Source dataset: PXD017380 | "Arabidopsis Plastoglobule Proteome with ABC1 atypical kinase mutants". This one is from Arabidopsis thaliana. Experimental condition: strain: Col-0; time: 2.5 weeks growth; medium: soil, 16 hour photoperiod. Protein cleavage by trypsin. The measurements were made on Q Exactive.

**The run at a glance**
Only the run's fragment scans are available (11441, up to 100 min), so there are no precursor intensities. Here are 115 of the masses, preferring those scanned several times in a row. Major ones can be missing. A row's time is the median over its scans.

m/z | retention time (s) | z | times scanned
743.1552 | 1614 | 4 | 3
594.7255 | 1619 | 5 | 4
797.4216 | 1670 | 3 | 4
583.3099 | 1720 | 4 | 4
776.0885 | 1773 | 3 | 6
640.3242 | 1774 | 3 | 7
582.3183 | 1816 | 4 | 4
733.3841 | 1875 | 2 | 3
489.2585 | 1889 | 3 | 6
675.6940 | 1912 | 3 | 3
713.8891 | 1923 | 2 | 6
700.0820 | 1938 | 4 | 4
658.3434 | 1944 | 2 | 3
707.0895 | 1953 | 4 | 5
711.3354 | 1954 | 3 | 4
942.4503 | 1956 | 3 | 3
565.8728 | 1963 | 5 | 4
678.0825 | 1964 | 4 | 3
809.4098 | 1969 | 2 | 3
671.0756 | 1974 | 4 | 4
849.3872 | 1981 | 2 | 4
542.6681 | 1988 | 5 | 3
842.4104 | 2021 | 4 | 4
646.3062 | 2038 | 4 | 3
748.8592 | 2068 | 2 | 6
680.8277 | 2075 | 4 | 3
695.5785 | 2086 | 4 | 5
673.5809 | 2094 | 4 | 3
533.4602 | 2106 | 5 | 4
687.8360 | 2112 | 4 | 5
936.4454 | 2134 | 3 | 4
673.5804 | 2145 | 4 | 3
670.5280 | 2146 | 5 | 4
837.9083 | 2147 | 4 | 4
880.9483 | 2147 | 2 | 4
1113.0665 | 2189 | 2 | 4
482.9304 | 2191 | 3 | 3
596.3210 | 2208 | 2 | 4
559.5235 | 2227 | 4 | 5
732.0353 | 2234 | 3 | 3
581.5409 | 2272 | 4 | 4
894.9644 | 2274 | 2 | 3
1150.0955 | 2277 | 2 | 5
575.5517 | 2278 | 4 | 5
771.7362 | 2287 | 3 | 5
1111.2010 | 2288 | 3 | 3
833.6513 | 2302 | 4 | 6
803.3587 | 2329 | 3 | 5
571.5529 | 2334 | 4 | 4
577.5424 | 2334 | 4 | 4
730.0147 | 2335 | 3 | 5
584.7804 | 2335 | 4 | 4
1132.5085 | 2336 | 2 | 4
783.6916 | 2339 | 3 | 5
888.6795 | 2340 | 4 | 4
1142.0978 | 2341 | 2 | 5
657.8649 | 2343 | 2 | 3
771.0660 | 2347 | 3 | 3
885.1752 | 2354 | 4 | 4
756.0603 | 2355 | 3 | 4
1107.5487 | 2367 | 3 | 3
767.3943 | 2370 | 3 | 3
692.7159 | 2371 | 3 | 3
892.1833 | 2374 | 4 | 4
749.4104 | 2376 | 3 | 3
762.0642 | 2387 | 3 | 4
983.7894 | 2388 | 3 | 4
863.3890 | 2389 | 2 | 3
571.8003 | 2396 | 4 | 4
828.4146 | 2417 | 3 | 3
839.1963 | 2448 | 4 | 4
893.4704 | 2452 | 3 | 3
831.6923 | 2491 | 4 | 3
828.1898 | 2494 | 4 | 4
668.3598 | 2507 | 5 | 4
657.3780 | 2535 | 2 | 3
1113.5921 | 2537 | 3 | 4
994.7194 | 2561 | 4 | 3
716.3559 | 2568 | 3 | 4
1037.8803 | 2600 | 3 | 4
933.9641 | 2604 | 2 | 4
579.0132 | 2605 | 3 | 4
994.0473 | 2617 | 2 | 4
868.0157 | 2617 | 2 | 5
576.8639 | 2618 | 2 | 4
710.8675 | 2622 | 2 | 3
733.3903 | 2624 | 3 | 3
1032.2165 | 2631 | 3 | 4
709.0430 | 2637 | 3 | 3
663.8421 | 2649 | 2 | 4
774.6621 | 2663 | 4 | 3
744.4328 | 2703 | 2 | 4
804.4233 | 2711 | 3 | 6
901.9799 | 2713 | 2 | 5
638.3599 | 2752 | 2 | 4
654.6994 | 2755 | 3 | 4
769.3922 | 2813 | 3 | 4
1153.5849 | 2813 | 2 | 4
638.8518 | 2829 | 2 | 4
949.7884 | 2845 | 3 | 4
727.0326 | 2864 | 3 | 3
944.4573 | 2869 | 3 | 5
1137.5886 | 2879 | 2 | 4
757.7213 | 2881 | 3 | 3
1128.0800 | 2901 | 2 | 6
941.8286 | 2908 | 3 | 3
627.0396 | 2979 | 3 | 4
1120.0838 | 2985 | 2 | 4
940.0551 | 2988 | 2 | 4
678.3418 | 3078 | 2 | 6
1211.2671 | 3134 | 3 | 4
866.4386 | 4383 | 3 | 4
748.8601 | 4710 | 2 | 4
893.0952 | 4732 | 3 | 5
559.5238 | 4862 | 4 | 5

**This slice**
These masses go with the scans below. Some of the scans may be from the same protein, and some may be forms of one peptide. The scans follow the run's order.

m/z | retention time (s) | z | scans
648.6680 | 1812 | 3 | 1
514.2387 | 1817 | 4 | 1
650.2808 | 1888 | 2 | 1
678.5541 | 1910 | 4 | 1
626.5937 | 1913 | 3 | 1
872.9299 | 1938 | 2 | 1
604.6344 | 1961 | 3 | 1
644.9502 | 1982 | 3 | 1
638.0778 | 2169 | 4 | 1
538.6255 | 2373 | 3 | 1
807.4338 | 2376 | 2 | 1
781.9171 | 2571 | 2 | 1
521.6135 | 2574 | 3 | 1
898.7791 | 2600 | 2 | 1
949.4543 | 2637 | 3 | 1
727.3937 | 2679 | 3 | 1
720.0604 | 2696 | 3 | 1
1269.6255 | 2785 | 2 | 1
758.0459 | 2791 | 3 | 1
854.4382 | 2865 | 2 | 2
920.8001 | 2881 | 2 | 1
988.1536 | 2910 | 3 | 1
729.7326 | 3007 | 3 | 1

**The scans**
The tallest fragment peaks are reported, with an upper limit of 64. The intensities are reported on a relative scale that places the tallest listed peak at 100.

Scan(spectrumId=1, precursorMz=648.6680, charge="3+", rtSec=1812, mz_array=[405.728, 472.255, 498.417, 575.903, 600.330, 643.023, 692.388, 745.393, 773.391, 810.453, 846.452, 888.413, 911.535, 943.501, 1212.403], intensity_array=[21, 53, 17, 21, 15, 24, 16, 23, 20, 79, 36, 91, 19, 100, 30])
Peptide candidates:
  AKGENSSVDIPTQNSIQR (confidence 0.90)
From: Protein virilizer homolog (VIR, F4J8G7)
Explained peaks: {"745.39": "y6", "846.45": "y7 +T", "943.50": "y8 +P", "472.26": "y8++", "773.39": "b8", "888.41": "b9 +D"}

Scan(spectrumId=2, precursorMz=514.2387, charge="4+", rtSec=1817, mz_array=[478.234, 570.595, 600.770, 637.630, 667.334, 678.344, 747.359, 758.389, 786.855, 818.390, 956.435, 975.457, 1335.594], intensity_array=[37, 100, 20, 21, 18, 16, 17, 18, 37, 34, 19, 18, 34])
Peptide candidates:
  GSSIHGSIDMNHADENLEK (confidence 0.90)
From: Probable starch synthase 4, chloroplastic/amyloplastic (SS4, Q0WVX5)
Explained peaks: {"747.36": "y6", "818.39": "y7 +A", "478.23": "y8++ +H", "600.77": "y10++ +MN", "786.86": "y14++", "570.60": "y15+++ +H"}

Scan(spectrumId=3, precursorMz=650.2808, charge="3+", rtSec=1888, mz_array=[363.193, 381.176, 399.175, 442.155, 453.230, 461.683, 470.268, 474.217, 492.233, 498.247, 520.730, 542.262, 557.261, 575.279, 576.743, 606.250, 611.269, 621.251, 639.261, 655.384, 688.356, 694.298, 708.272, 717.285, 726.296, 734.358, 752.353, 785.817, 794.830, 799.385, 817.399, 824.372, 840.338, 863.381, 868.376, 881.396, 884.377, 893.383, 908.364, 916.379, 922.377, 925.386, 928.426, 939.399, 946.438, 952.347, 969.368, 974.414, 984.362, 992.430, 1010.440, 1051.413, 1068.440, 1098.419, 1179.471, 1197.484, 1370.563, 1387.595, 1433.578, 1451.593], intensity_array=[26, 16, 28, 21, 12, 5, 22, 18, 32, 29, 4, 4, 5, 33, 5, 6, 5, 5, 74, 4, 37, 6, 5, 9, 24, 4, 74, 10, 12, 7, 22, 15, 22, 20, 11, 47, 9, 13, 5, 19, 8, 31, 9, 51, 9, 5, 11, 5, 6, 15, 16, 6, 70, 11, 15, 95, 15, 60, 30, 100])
Peptide candidates:
  VNFHPNDDEELM[Oxidation]ETDK (confidence 0.99)
From: Putative ion channel POLLUX-like 1 (At5g02940, Q8VZM7)
Explained peaks: {"363.19": "y3 +TDK", "492.23": "y4 +E", "639.26": "y5 +M[Oxidation]", "752.35": "y6 +L", "881.40": "y7 +E", "1010.44": "y8 +E", "1451.59": "y12", "726.30": "y12++", "794.83": "y13++ +H", "925.39": "y15++ +NF", "498.25": "b4", "824.37": "b7 +PND", "939.40": "b8 +D", "1068.44": "b9 +E", "1197.48": "b10 +E", "474.22": "y4-H2O", "621.25": "y5-H2O", "688.36": "y6-CH4SO", "817.40": "y7-CH4SO", "863.38": "y7-H2O", "946.44": "y8-CH4SO", "992.43": "y8-H2O", "1387.60": "y12-CH4SO", "1433.58": "y12-H2O", "694.30": "y12-CH4SO++", "785.82": "y13-H2O++", "893.38": "y15-CH4SO++", "916.38": "y15-H2O++", "922.38": "b8-NH3", "1051.41": "b9-NH3", "1179.47": "b10-H2O"}

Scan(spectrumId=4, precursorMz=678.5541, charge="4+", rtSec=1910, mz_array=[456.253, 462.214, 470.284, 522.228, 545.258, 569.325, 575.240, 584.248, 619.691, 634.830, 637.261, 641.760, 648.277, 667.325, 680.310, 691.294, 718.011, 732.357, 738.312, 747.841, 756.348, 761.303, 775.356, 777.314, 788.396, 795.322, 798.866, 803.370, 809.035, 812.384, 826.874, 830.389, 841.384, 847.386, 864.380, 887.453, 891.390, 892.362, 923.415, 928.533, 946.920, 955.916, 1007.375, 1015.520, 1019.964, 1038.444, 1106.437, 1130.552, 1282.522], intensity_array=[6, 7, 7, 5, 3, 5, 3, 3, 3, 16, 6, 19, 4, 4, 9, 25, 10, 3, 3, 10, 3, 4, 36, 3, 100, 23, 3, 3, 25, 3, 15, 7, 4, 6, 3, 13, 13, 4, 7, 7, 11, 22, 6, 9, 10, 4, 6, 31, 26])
Peptide candidates:
  DGNTGDIKEEGTLVDEDKGTDMDEK (confidence 0.99)
From: DEK domain-containing chromatin-associated protein 3 (DEK3, Q9SUA1)
Explained peaks: {"522.23": "y4", "637.26": "y5 +D", "738.31": "y6 +T", "795.32": "y7 +G", "923.42": "y8 +K", "462.21": "y8++", "1038.44": "y9 +D", "584.25": "y10++ +E", "1282.52": "y11 +D", "641.76": "y11++", "691.29": "y12++ +V", "747.84": "y13++ +L", "826.87": "y15++ +GT", "891.39": "y16++ +E", "955.92": "y17++ +E", "1019.96": "y18++ +K", "680.31": "y18+++", "718.01": "y19+++ +I", "756.35": "y20+++ +D", "775.36": "y21+++ +G", "809.04": "y22+++ +T", "777.31": "y7-H2O", "575.24": "y10-H2O++", "946.92": "y17-H2O++"}

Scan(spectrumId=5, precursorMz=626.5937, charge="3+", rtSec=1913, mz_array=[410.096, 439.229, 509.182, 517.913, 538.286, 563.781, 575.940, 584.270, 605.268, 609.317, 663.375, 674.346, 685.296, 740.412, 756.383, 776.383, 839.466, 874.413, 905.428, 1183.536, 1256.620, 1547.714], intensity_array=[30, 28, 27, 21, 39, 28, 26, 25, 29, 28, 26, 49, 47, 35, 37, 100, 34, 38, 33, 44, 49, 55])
Peptide candidates:
  DM[Oxidation]M[Oxidation]VDADYETHVEYK (confidence 0.90)
From: Sucrose-phosphate synthase 4 (SPS4, F4JLK2)
Explained peaks: {"538.29": "y4", "776.38": "y6 +TH", "905.43": "y7 +E", "1183.54": "y9 +DY", "685.30": "y11++ +DA", "509.18": "b4"}

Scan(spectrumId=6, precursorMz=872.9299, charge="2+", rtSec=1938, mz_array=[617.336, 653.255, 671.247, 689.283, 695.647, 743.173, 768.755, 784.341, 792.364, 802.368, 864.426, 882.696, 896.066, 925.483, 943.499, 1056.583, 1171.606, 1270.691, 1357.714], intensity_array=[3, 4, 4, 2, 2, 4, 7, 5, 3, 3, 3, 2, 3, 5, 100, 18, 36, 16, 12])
Peptide candidates:
  GENSSVDIPTQNSIQR (confidence 0.90)
From: Protein virilizer homolog (VIR, F4J8G7)
Explained peaks: {"617.34": "y5", "943.50": "y8 +PTQ", "1056.58": "y9 +I", "1171.61": "y10 +D", "1270.69": "y11 +V", "1357.71": "y12 +S", "689.28": "b7", "802.37": "b8 +I", "925.48": "y8-H2O", "784.34": "b8-H2O", "864.43": "precursor-NH3++"}

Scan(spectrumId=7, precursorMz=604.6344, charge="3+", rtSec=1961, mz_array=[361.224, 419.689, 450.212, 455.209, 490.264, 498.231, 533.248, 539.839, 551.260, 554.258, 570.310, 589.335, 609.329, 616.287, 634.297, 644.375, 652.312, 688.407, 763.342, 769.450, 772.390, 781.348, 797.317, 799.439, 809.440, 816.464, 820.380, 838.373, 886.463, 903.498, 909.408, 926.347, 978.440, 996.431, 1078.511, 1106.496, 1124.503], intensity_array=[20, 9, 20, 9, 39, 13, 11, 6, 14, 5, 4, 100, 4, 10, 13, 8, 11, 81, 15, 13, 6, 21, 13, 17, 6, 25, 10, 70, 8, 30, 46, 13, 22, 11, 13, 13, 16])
Peptide candidates:
  [Acetyl]-AHAQTTEGASQVVESVR (confidence 0.99)
From: DNA-directed RNA polymerase subunit (AXX17_At3g52240, A0A178V7U2)
Explained peaks: {"361.22": "y3 +SVR", "490.26": "y4 +E", "589.34": "y5 +V", "688.41": "y6 +V", "816.46": "y7 +Q", "903.50": "y8 +S", "450.21": "b4", "551.26": "b5 +T", "652.31": "b6 +T", "781.35": "b7 +E", "838.37": "b8 +G", "419.69": "b8++", "909.41": "b9 +A", "455.21": "b9++", "996.43": "b10 +S", "1124.50": "b11 +Q", "799.44": "y7-NH3", "886.46": "y8-NH3", "772.39": "y15-H2O++", "533.25": "b5-H2O", "634.30": "b6-H2O", "763.34": "b7-H2O", "978.44": "b10-H2O", "1106.50": "b11-H2O"}

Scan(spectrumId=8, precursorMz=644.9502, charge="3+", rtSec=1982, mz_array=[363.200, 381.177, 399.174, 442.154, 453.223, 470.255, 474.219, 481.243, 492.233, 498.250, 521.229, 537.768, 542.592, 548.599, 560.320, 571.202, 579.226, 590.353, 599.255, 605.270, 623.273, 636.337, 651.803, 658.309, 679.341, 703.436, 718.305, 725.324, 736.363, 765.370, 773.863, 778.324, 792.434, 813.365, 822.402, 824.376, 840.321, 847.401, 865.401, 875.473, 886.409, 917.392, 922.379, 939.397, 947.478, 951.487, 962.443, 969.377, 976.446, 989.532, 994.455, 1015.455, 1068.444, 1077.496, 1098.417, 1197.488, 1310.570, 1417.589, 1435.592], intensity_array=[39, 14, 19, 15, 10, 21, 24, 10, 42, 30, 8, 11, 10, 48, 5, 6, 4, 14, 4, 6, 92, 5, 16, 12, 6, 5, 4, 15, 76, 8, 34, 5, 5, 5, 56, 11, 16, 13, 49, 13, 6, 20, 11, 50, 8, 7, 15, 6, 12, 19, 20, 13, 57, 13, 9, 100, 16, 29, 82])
Relative to scan 3, this peptide measures about 15.99 Da lighter. Recurring here: scan 3's b4, b7, b8, b9, b10 and y4. Shifted by that mass: that scan's y5 to 623.27, y6 to 736.36, y7 to 865.40, y8 to 994.46, y12 to 1435.59.
Peptide candidates:
  VNFHPNDDEELMETDK (confidence 0.99)
From: Putative ion channel POLLUX-like 1 (At5g02940, Q8VZM7)
Explained peaks: {"492.23": "y4", "623.27": "y5 +M", "736.36": "y6 +L", "865.40": "y7 +E", "994.46": "y8 +E", "1435.59": "y12", "718.31": "y12++", "917.39": "y15++ +NFH", "498.25": "b4", "824.38": "b7 +PND", "939.40": "b8 +D", "1068.44": "b9 +E", "1197.49": "b10 +E", "599.26": "b10++", "1310.57": "b11 +L", "474.22": "y4-H2O", "605.27": "y5-H2O", "847.40": "y7-H2O", "976.45": "y8-H2O", "1417.59": "y12-H2O", "778.32": "y13-NH3++", "922.38": "b8-NH3", "470.26": "a4", "571.20": "internal-PNDDE"}

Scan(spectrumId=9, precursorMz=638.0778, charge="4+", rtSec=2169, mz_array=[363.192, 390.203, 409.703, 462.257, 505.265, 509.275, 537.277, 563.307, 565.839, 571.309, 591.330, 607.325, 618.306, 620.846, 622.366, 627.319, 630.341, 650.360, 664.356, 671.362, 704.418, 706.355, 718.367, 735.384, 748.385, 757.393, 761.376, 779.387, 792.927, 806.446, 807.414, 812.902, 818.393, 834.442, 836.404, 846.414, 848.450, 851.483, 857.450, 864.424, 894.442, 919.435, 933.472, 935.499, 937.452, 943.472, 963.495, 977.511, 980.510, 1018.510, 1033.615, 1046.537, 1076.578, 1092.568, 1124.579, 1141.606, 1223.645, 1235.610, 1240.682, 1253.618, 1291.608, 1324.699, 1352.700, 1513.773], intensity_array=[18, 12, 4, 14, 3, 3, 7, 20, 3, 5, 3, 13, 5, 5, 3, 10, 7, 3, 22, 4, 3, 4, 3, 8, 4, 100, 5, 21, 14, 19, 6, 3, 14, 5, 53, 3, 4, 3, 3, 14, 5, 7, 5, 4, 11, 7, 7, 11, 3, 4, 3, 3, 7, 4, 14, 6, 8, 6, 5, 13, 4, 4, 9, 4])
Peptide candidates:
  LFEFLEKPHVTGDVTGDTTVSEK (confidence 0.99)
From: DEK domain-containing chromatin-associated protein 3 (DEK3, Q9SUA1)
Explained peaks: {"363.19": "y3 +SEK", "462.26": "y4 +V", "563.31": "y5 +T", "664.36": "y6 +T", "836.40": "y8 +GD", "937.45": "y9 +T", "390.20": "b3 +LFE", "537.28": "b4 +F", "650.36": "b5 +L", "1141.61": "b9", "571.31": "b9++", "1240.68": "b10 +V", "620.85": "b10++", "671.36": "b11++ +T", "1513.77": "b13 +GD", "757.39": "b13++", "505.27": "b13+++", "857.45": "b15++ +VT", "943.47": "b17++ +GD", "818.39": "y8-H2O", "409.70": "y8-H2O++", "919.44": "y9-H2O", "1018.51": "y10-H2O", "1291.61": "y13-H2O", "812.90": "y16-H2O++", "1124.58": "b9-NH3", "1223.65": "b10-NH3", "1324.70": "b11-NH3", "748.39": "b13-H2O++", "848.45": "b15-H2O++", "509.28": "a4", "622.37": "a5"}

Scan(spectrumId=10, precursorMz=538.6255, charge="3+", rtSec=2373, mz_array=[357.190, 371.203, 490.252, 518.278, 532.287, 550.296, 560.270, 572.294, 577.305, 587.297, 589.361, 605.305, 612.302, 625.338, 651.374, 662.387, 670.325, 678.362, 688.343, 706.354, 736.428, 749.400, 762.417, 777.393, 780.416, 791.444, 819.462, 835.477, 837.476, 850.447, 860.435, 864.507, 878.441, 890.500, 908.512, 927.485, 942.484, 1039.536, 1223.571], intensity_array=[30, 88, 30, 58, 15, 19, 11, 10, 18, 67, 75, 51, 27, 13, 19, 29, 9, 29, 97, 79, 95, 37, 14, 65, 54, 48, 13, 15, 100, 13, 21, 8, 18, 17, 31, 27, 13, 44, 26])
Peptide candidates:
  RVDFSTATFTDILK (confidence 0.99)
From: DEK domain-containing chromatin-associated protein 3 (DEK3, Q9SUA1)
Explained peaks: {"589.36": "y5", "736.43": "y6 +F", "837.48": "y7 +T", "908.51": "y8 +A", "371.20": "b3 +RVD", "518.28": "b4 +F", "605.31": "b5 +S", "706.35": "b6 +T", "777.39": "b7 +A", "878.44": "b8 +T", "819.46": "y7-H2O", "890.50": "y8-H2O", "587.30": "b5-H2O", "688.34": "b6-H2O", "860.44": "b8-H2O", "1223.57": "b11-H2O", "678.36": "a6", "749.40": "a7", "850.45": "a8"}

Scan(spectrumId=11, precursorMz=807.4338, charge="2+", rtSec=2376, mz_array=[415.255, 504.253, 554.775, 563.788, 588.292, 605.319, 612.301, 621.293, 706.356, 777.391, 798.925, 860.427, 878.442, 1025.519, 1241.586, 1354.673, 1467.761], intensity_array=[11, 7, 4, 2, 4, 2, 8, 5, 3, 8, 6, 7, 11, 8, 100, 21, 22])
Same neutral mass as scan 10, in a different charge state and at about the same time. The peaks in common include that scan's b5, b6, b7 and b8.
Peptide candidates:
  RVDFSTATFTDILK (confidence 0.99)
From: DEK domain-containing chromatin-associated protein 3 (DEK3, Q9SUA1)
Explained peaks: {"605.32": "b5", "706.36": "b6 +T", "777.39": "b7 +A", "878.44": "b8 +T", "1025.52": "b9 +F", "563.79": "b10++ +T", "1241.59": "b11 +D", "621.29": "b11++", "1354.67": "b12 +I", "1467.76": "b13 +L", "588.29": "b5-NH3", "860.43": "b8-H2O", "504.25": "b9-H2O++", "554.78": "b10-H2O++", "612.30": "b11-H2O++", "798.93": "precursor-NH3++"}

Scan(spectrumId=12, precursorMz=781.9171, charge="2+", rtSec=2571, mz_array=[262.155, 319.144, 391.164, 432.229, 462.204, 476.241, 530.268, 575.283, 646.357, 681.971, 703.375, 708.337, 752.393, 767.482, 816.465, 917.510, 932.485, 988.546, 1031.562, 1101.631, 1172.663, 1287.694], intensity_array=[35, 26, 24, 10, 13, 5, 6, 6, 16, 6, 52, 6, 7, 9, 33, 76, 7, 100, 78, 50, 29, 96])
Peptide candidates:
  FQDALATLGGVLDSR (confidence 0.99)
From: Pentatricopeptide repeat-containing protein At3g53700, chloroplastic (MEE40, Q9LFF1)
Explained peaks: {"262.16": "y2 +SR", "646.36": "y6", "703.38": "y7 +G", "816.47": "y8 +L", "917.51": "y9 +T", "988.55": "y10 +A", "1101.63": "y11 +L", "1172.66": "y12 +A", "1287.69": "y13 +D", "391.16": "b3 +FQD", "462.20": "b4 +A", "575.28": "b5 +L"}

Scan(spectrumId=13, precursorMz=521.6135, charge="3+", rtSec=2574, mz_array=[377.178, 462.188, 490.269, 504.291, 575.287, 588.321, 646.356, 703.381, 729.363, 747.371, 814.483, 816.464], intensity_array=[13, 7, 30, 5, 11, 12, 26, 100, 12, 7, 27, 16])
The same neutral mass as scan 12, in a different charge state and at about the same time. The peaks in common include that scan's b5, y6, y7 and y8.
Peptide candidates:
  FQDALATLGGVLDSR (confidence 0.90)
From: Pentatricopeptide repeat-containing protein At3g53700, chloroplastic (MEE40, Q9LFF1)
Explained peaks: {"377.18": "y3 +DSR", "490.27": "y4 +L", "646.36": "y6 +GV", "703.38": "y7 +G", "816.46": "y8 +L", "575.29": "b5", "747.37": "b7 +AT", "729.36": "b7-H2O"}

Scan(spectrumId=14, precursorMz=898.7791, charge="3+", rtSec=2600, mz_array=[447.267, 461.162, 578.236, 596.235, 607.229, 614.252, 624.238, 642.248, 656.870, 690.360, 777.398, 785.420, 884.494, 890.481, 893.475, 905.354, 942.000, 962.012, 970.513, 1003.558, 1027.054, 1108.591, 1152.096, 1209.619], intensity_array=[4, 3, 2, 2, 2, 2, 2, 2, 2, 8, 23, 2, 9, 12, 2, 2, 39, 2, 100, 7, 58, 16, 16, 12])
Peptide candidates:
  EFDSYLGPGSSLEILSDVPLEDRR (confidence 0.90)
From: Putative ion channel POLLUX-like 1 (At5g02940, Q8VZM7)
Explained peaks: {"785.42": "y6", "884.49": "y7 +V", "656.87": "y11++", "893.48": "y16++", "942.00": "y17++ +P", "970.51": "y18++ +G", "1027.05": "y19++ +L", "1108.59": "y20++ +Y", "1152.10": "y21++ +S", "1209.62": "y22++ +D", "642.25": "b5", "962.01": "y18-NH3++", "461.16": "b4-H2O", "624.24": "b5-H2O", "614.25": "a5"}

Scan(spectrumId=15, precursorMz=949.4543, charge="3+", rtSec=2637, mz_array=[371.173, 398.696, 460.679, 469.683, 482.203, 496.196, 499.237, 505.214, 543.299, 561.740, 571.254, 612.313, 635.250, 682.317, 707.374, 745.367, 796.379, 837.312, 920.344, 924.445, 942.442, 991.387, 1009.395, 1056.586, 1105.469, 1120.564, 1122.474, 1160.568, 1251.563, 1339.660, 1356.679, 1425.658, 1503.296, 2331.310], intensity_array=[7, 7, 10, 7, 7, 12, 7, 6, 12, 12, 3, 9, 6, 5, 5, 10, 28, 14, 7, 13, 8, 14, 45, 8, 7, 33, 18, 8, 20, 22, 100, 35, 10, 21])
Peptide candidates: no confident match

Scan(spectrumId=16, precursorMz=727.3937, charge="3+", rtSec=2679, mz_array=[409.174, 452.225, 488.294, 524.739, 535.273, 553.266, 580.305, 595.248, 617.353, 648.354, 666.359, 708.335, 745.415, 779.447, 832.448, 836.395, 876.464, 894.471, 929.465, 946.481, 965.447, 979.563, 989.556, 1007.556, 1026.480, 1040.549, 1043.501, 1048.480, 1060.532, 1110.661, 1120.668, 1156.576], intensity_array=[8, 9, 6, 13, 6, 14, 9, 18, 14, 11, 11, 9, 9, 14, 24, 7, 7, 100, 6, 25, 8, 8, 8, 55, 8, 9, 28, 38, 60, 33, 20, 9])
Peptide candidates:
  SNIHTLLDLLNNSQEDLIK (confidence 0.99)
From: DNA-directed RNA polymerase subunit alpha (rpoA, P56762)
Explained peaks: {"617.35": "y5", "745.42": "y6 +Q", "832.45": "y7 +S", "946.48": "y8 +N", "1060.53": "y9 +N", "452.23": "b4", "553.27": "b5 +T", "666.36": "b6 +L", "779.45": "b7 +L", "894.47": "b8 +D", "1007.56": "b9 +L", "929.47": "y8-NH3", "1043.50": "y9-NH3", "1156.58": "y10-NH3", "535.27": "b5-H2O", "648.35": "b6-H2O", "876.46": "b8-H2O", "989.56": "b9-H2O", "979.56": "a9"}

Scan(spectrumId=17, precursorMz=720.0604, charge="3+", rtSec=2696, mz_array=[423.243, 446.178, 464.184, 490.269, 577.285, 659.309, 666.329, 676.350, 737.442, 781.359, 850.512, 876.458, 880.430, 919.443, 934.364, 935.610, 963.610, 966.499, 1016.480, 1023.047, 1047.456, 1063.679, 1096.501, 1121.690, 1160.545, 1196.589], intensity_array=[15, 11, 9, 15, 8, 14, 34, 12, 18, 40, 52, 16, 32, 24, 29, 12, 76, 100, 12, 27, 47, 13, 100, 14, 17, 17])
Peptide candidates:
  LLAGRPELLVSEVDGWFEK (confidence 0.99)
From: Pentatricopeptide repeat-containing protein At3g18110, chloroplastic (EMB1270, Q5G1S8)
Explained peaks: {"666.33": "y5", "781.36": "y6 +D", "880.43": "y7 +V", "1096.50": "y9 +SE", "966.50": "y17++", "1023.05": "y18++ +L", "737.44": "b7", "850.51": "b8 +L", "963.61": "b9 +L", "935.61": "a9"}

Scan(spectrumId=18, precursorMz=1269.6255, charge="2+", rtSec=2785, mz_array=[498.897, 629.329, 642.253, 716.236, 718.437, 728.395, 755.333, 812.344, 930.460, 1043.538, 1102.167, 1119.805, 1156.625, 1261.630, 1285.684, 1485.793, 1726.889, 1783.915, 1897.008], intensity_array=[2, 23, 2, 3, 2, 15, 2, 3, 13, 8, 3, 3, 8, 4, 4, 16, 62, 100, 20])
Peptide candidates:
  EFDSYLGPGSSLEILSDVPLEDR (confidence 0.90)
From: Putative ion channel POLLUX-like 1 (At5g02940, Q8VZM7)
Explained peaks: {"629.33": "y5", "728.40": "y6 +V", "930.46": "y8 +SD", "1043.54": "y9 +L", "1156.63": "y10 +I", "1285.68": "y11 +E", "1485.79": "y13 +SL", "1726.89": "y16 +PGS", "1783.92": "y17 +G", "1897.01": "y18 +L", "642.25": "b5", "755.33": "b6 +L", "812.34": "b7 +G"}

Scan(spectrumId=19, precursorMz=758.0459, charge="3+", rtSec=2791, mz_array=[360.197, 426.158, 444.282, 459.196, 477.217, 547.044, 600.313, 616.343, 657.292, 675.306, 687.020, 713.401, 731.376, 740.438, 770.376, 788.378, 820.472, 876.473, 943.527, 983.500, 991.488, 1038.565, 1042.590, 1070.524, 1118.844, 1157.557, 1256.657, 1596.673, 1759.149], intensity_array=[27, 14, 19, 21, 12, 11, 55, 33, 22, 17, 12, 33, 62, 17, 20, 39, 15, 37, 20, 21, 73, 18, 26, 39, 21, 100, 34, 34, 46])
Peptide candidates:
  M[Oxidation]ESIPTIVEVSSSNMYDLLK (confidence 0.90)
From: Putative ion channel POLLUX-like 1 (At5g02940, Q8VZM7)
Explained peaks: {"983.50": "y8", "1070.52": "y9 +S", "1157.56": "y10 +S", "675.31": "b6", "459.20": "b4-H2O", "657.29": "b6-H2O", "770.38": "b7-H2O"}

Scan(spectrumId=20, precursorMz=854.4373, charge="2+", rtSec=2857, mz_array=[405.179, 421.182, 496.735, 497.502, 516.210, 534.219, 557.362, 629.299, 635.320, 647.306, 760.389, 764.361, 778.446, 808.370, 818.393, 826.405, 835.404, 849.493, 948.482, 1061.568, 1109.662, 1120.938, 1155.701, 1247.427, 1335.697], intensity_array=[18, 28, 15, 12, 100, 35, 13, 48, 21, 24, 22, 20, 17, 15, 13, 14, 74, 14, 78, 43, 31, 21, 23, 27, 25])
Peptide candidates:
  [Gln->pyro-Glu]-QSAYTLLLAETIC[Carbamidomethyl]NK (confidence 0.99)
From: Putative ion channel POLLUX-like 1 (At5g02940, Q8VZM7)
Explained peaks: {"635.32": "y5", "764.36": "y6 +E", "835.40": "y7 +A", "948.48": "y8 +L", "1061.57": "y9 +L", "534.22": "b5", "647.31": "b6 +L", "760.39": "b7 +L", "516.21": "b5-H2O", "629.30": "b6-H2O"}

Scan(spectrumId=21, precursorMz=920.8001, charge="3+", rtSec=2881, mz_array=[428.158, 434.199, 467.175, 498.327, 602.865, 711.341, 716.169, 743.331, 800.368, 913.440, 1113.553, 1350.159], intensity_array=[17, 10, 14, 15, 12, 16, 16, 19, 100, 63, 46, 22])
Peptide candidates:
  VAITNGYELENDTLLSILGSYSSSGR as its M+1 isotope (confidence 0.55)
From: Pentatricopeptide repeat-containing protein At3g18110, chloroplastic (EMB1270, Q5G1S8), if the peptide is right
Explained peaks: {"743.33": "y7", "800.37": "y8 +G", "913.44": "y9 +L", "1113.55": "y11 +SI"}

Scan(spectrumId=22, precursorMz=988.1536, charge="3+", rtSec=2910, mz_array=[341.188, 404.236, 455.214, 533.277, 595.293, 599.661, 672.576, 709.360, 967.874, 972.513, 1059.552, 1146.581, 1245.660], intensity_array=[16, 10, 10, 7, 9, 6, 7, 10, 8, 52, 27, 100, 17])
Peptide candidates:
  [Acetyl]-ANLNSAIDSVFWDQNVSSPQTLEGTAR (confidence 0.60)
From: Expressed protein (At2g44640, O80503), if the peptide is right
Explained peaks: {"404.24": "y4", "533.28": "y5 +E", "972.51": "y9", "1059.55": "y10 +S", "1146.58": "y11 +S", "1245.66": "y12 +V", "341.19": "b3 +[Acetyl]-ANL", "595.29": "b6-H2O", "709.36": "b7-NH3"}

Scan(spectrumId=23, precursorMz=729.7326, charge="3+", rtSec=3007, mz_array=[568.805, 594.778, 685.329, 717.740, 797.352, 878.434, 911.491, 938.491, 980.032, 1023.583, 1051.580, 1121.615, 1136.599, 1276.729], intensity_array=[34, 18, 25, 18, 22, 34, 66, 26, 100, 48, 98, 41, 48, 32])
Peptide candidates:
  DLDEIRPVLPQLLDEFFK (confidence 0.90)
From: Importin beta-like SAD2 homolog (At3g59020, F4J738)
Explained peaks: {"685.33": "y5", "911.49": "y7 +LL", "1136.60": "y9 +PQ", "568.81": "y9++", "980.03": "y16++", "938.49": "b8", "1051.58": "b9 +L", "1023.58": "a9"}

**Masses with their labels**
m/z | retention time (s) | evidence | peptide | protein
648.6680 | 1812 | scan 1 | AKGENSSVDIPTQNSIQR | VIR
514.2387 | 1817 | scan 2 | GSSIHGSIDMNHADENLEK | SS4
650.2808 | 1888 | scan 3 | VNFHPNDDEELM[Oxidation]ETDK | At5g02940
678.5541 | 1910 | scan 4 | DGNTGDIKEEGTLVDEDKGTDMDEK | DEK3
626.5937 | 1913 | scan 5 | DM[Oxidation]M[Oxidation]VDADYETHVEYK | SPS4
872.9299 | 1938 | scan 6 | GENSSVDIPTQNSIQR | VIR
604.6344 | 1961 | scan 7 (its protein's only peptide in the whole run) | [Acetyl]-AHAQTTEGASQVVESVR | DNA-directed RNA polymerase subunit (A0A178V7U2) (rests on one peptide)
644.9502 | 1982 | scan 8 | VNFHPNDDEELMETDK | At5g02940
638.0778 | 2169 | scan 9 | LFEFLEKPHVTGDVTGDTTVSEK | DEK3
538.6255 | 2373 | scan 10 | RVDFSTATFTDILK | DEK3
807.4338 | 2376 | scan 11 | RVDFSTATFTDILK | DEK3
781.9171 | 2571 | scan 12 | FQDALATLGGVLDSR | MEE40
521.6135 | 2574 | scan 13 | FQDALATLGGVLDSR | MEE40
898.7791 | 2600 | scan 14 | EFDSYLGPGSSLEILSDVPLEDRR | At5g02940
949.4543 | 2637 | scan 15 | unlabelled | -
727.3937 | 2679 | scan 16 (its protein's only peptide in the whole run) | SNIHTLLDLLNNSQEDLIK | rpoA (rests on one peptide)
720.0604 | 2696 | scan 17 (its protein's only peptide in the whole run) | LLAGRPELLVSEVDGWFEK | EMB1270 (rests on one peptide)
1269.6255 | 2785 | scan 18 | EFDSYLGPGSSLEILSDVPLEDR | At5g02940
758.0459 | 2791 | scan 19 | M[Oxidation]ESIPTIVEVSSSNMYDLLK | At5g02940
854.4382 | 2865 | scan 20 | [Gln->pyro-Glu]-QSAYTLLLAETIC[Carbamidomethyl]NK | At5g02940
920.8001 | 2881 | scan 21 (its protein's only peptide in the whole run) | VAITNGYELENDTLLSILGSYSSSGR as its M+1 isotope (uncertain) | EMB1270, if the peptide is right (rests on one peptide)
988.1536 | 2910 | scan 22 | [Acetyl]-ANLNSAIDSVFWDQNVSSPQTLEGTAR (uncertain) | Expressed protein (O80503), if the peptide is right
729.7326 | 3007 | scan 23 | DLDEIRPVLPQLLDEFFK | At3g59020

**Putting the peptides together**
- Scans 1 and 6: 2 peptides of Protein virilizer homolog (VIR, F4J8G7). These scans cover residues 1525-1542 of its 2138 residues.
- Scans 3, 8, 14, 18, 19 and 20: 5 peptides of Putative ion channel POLLUX-like 1 (At5g02940, Q8VZM7). These scans cover residues 377-396, 472-487, 568-591 and 661-675 of its 813 residues.
- Scans 4, 9, 10 and 11: 3 peptides of DEK domain-containing chromatin-associated protein 3 (DEK3, Q9SUA1). These scans cover residues 175-199, 448-470 and 692-705 of its 763 residues.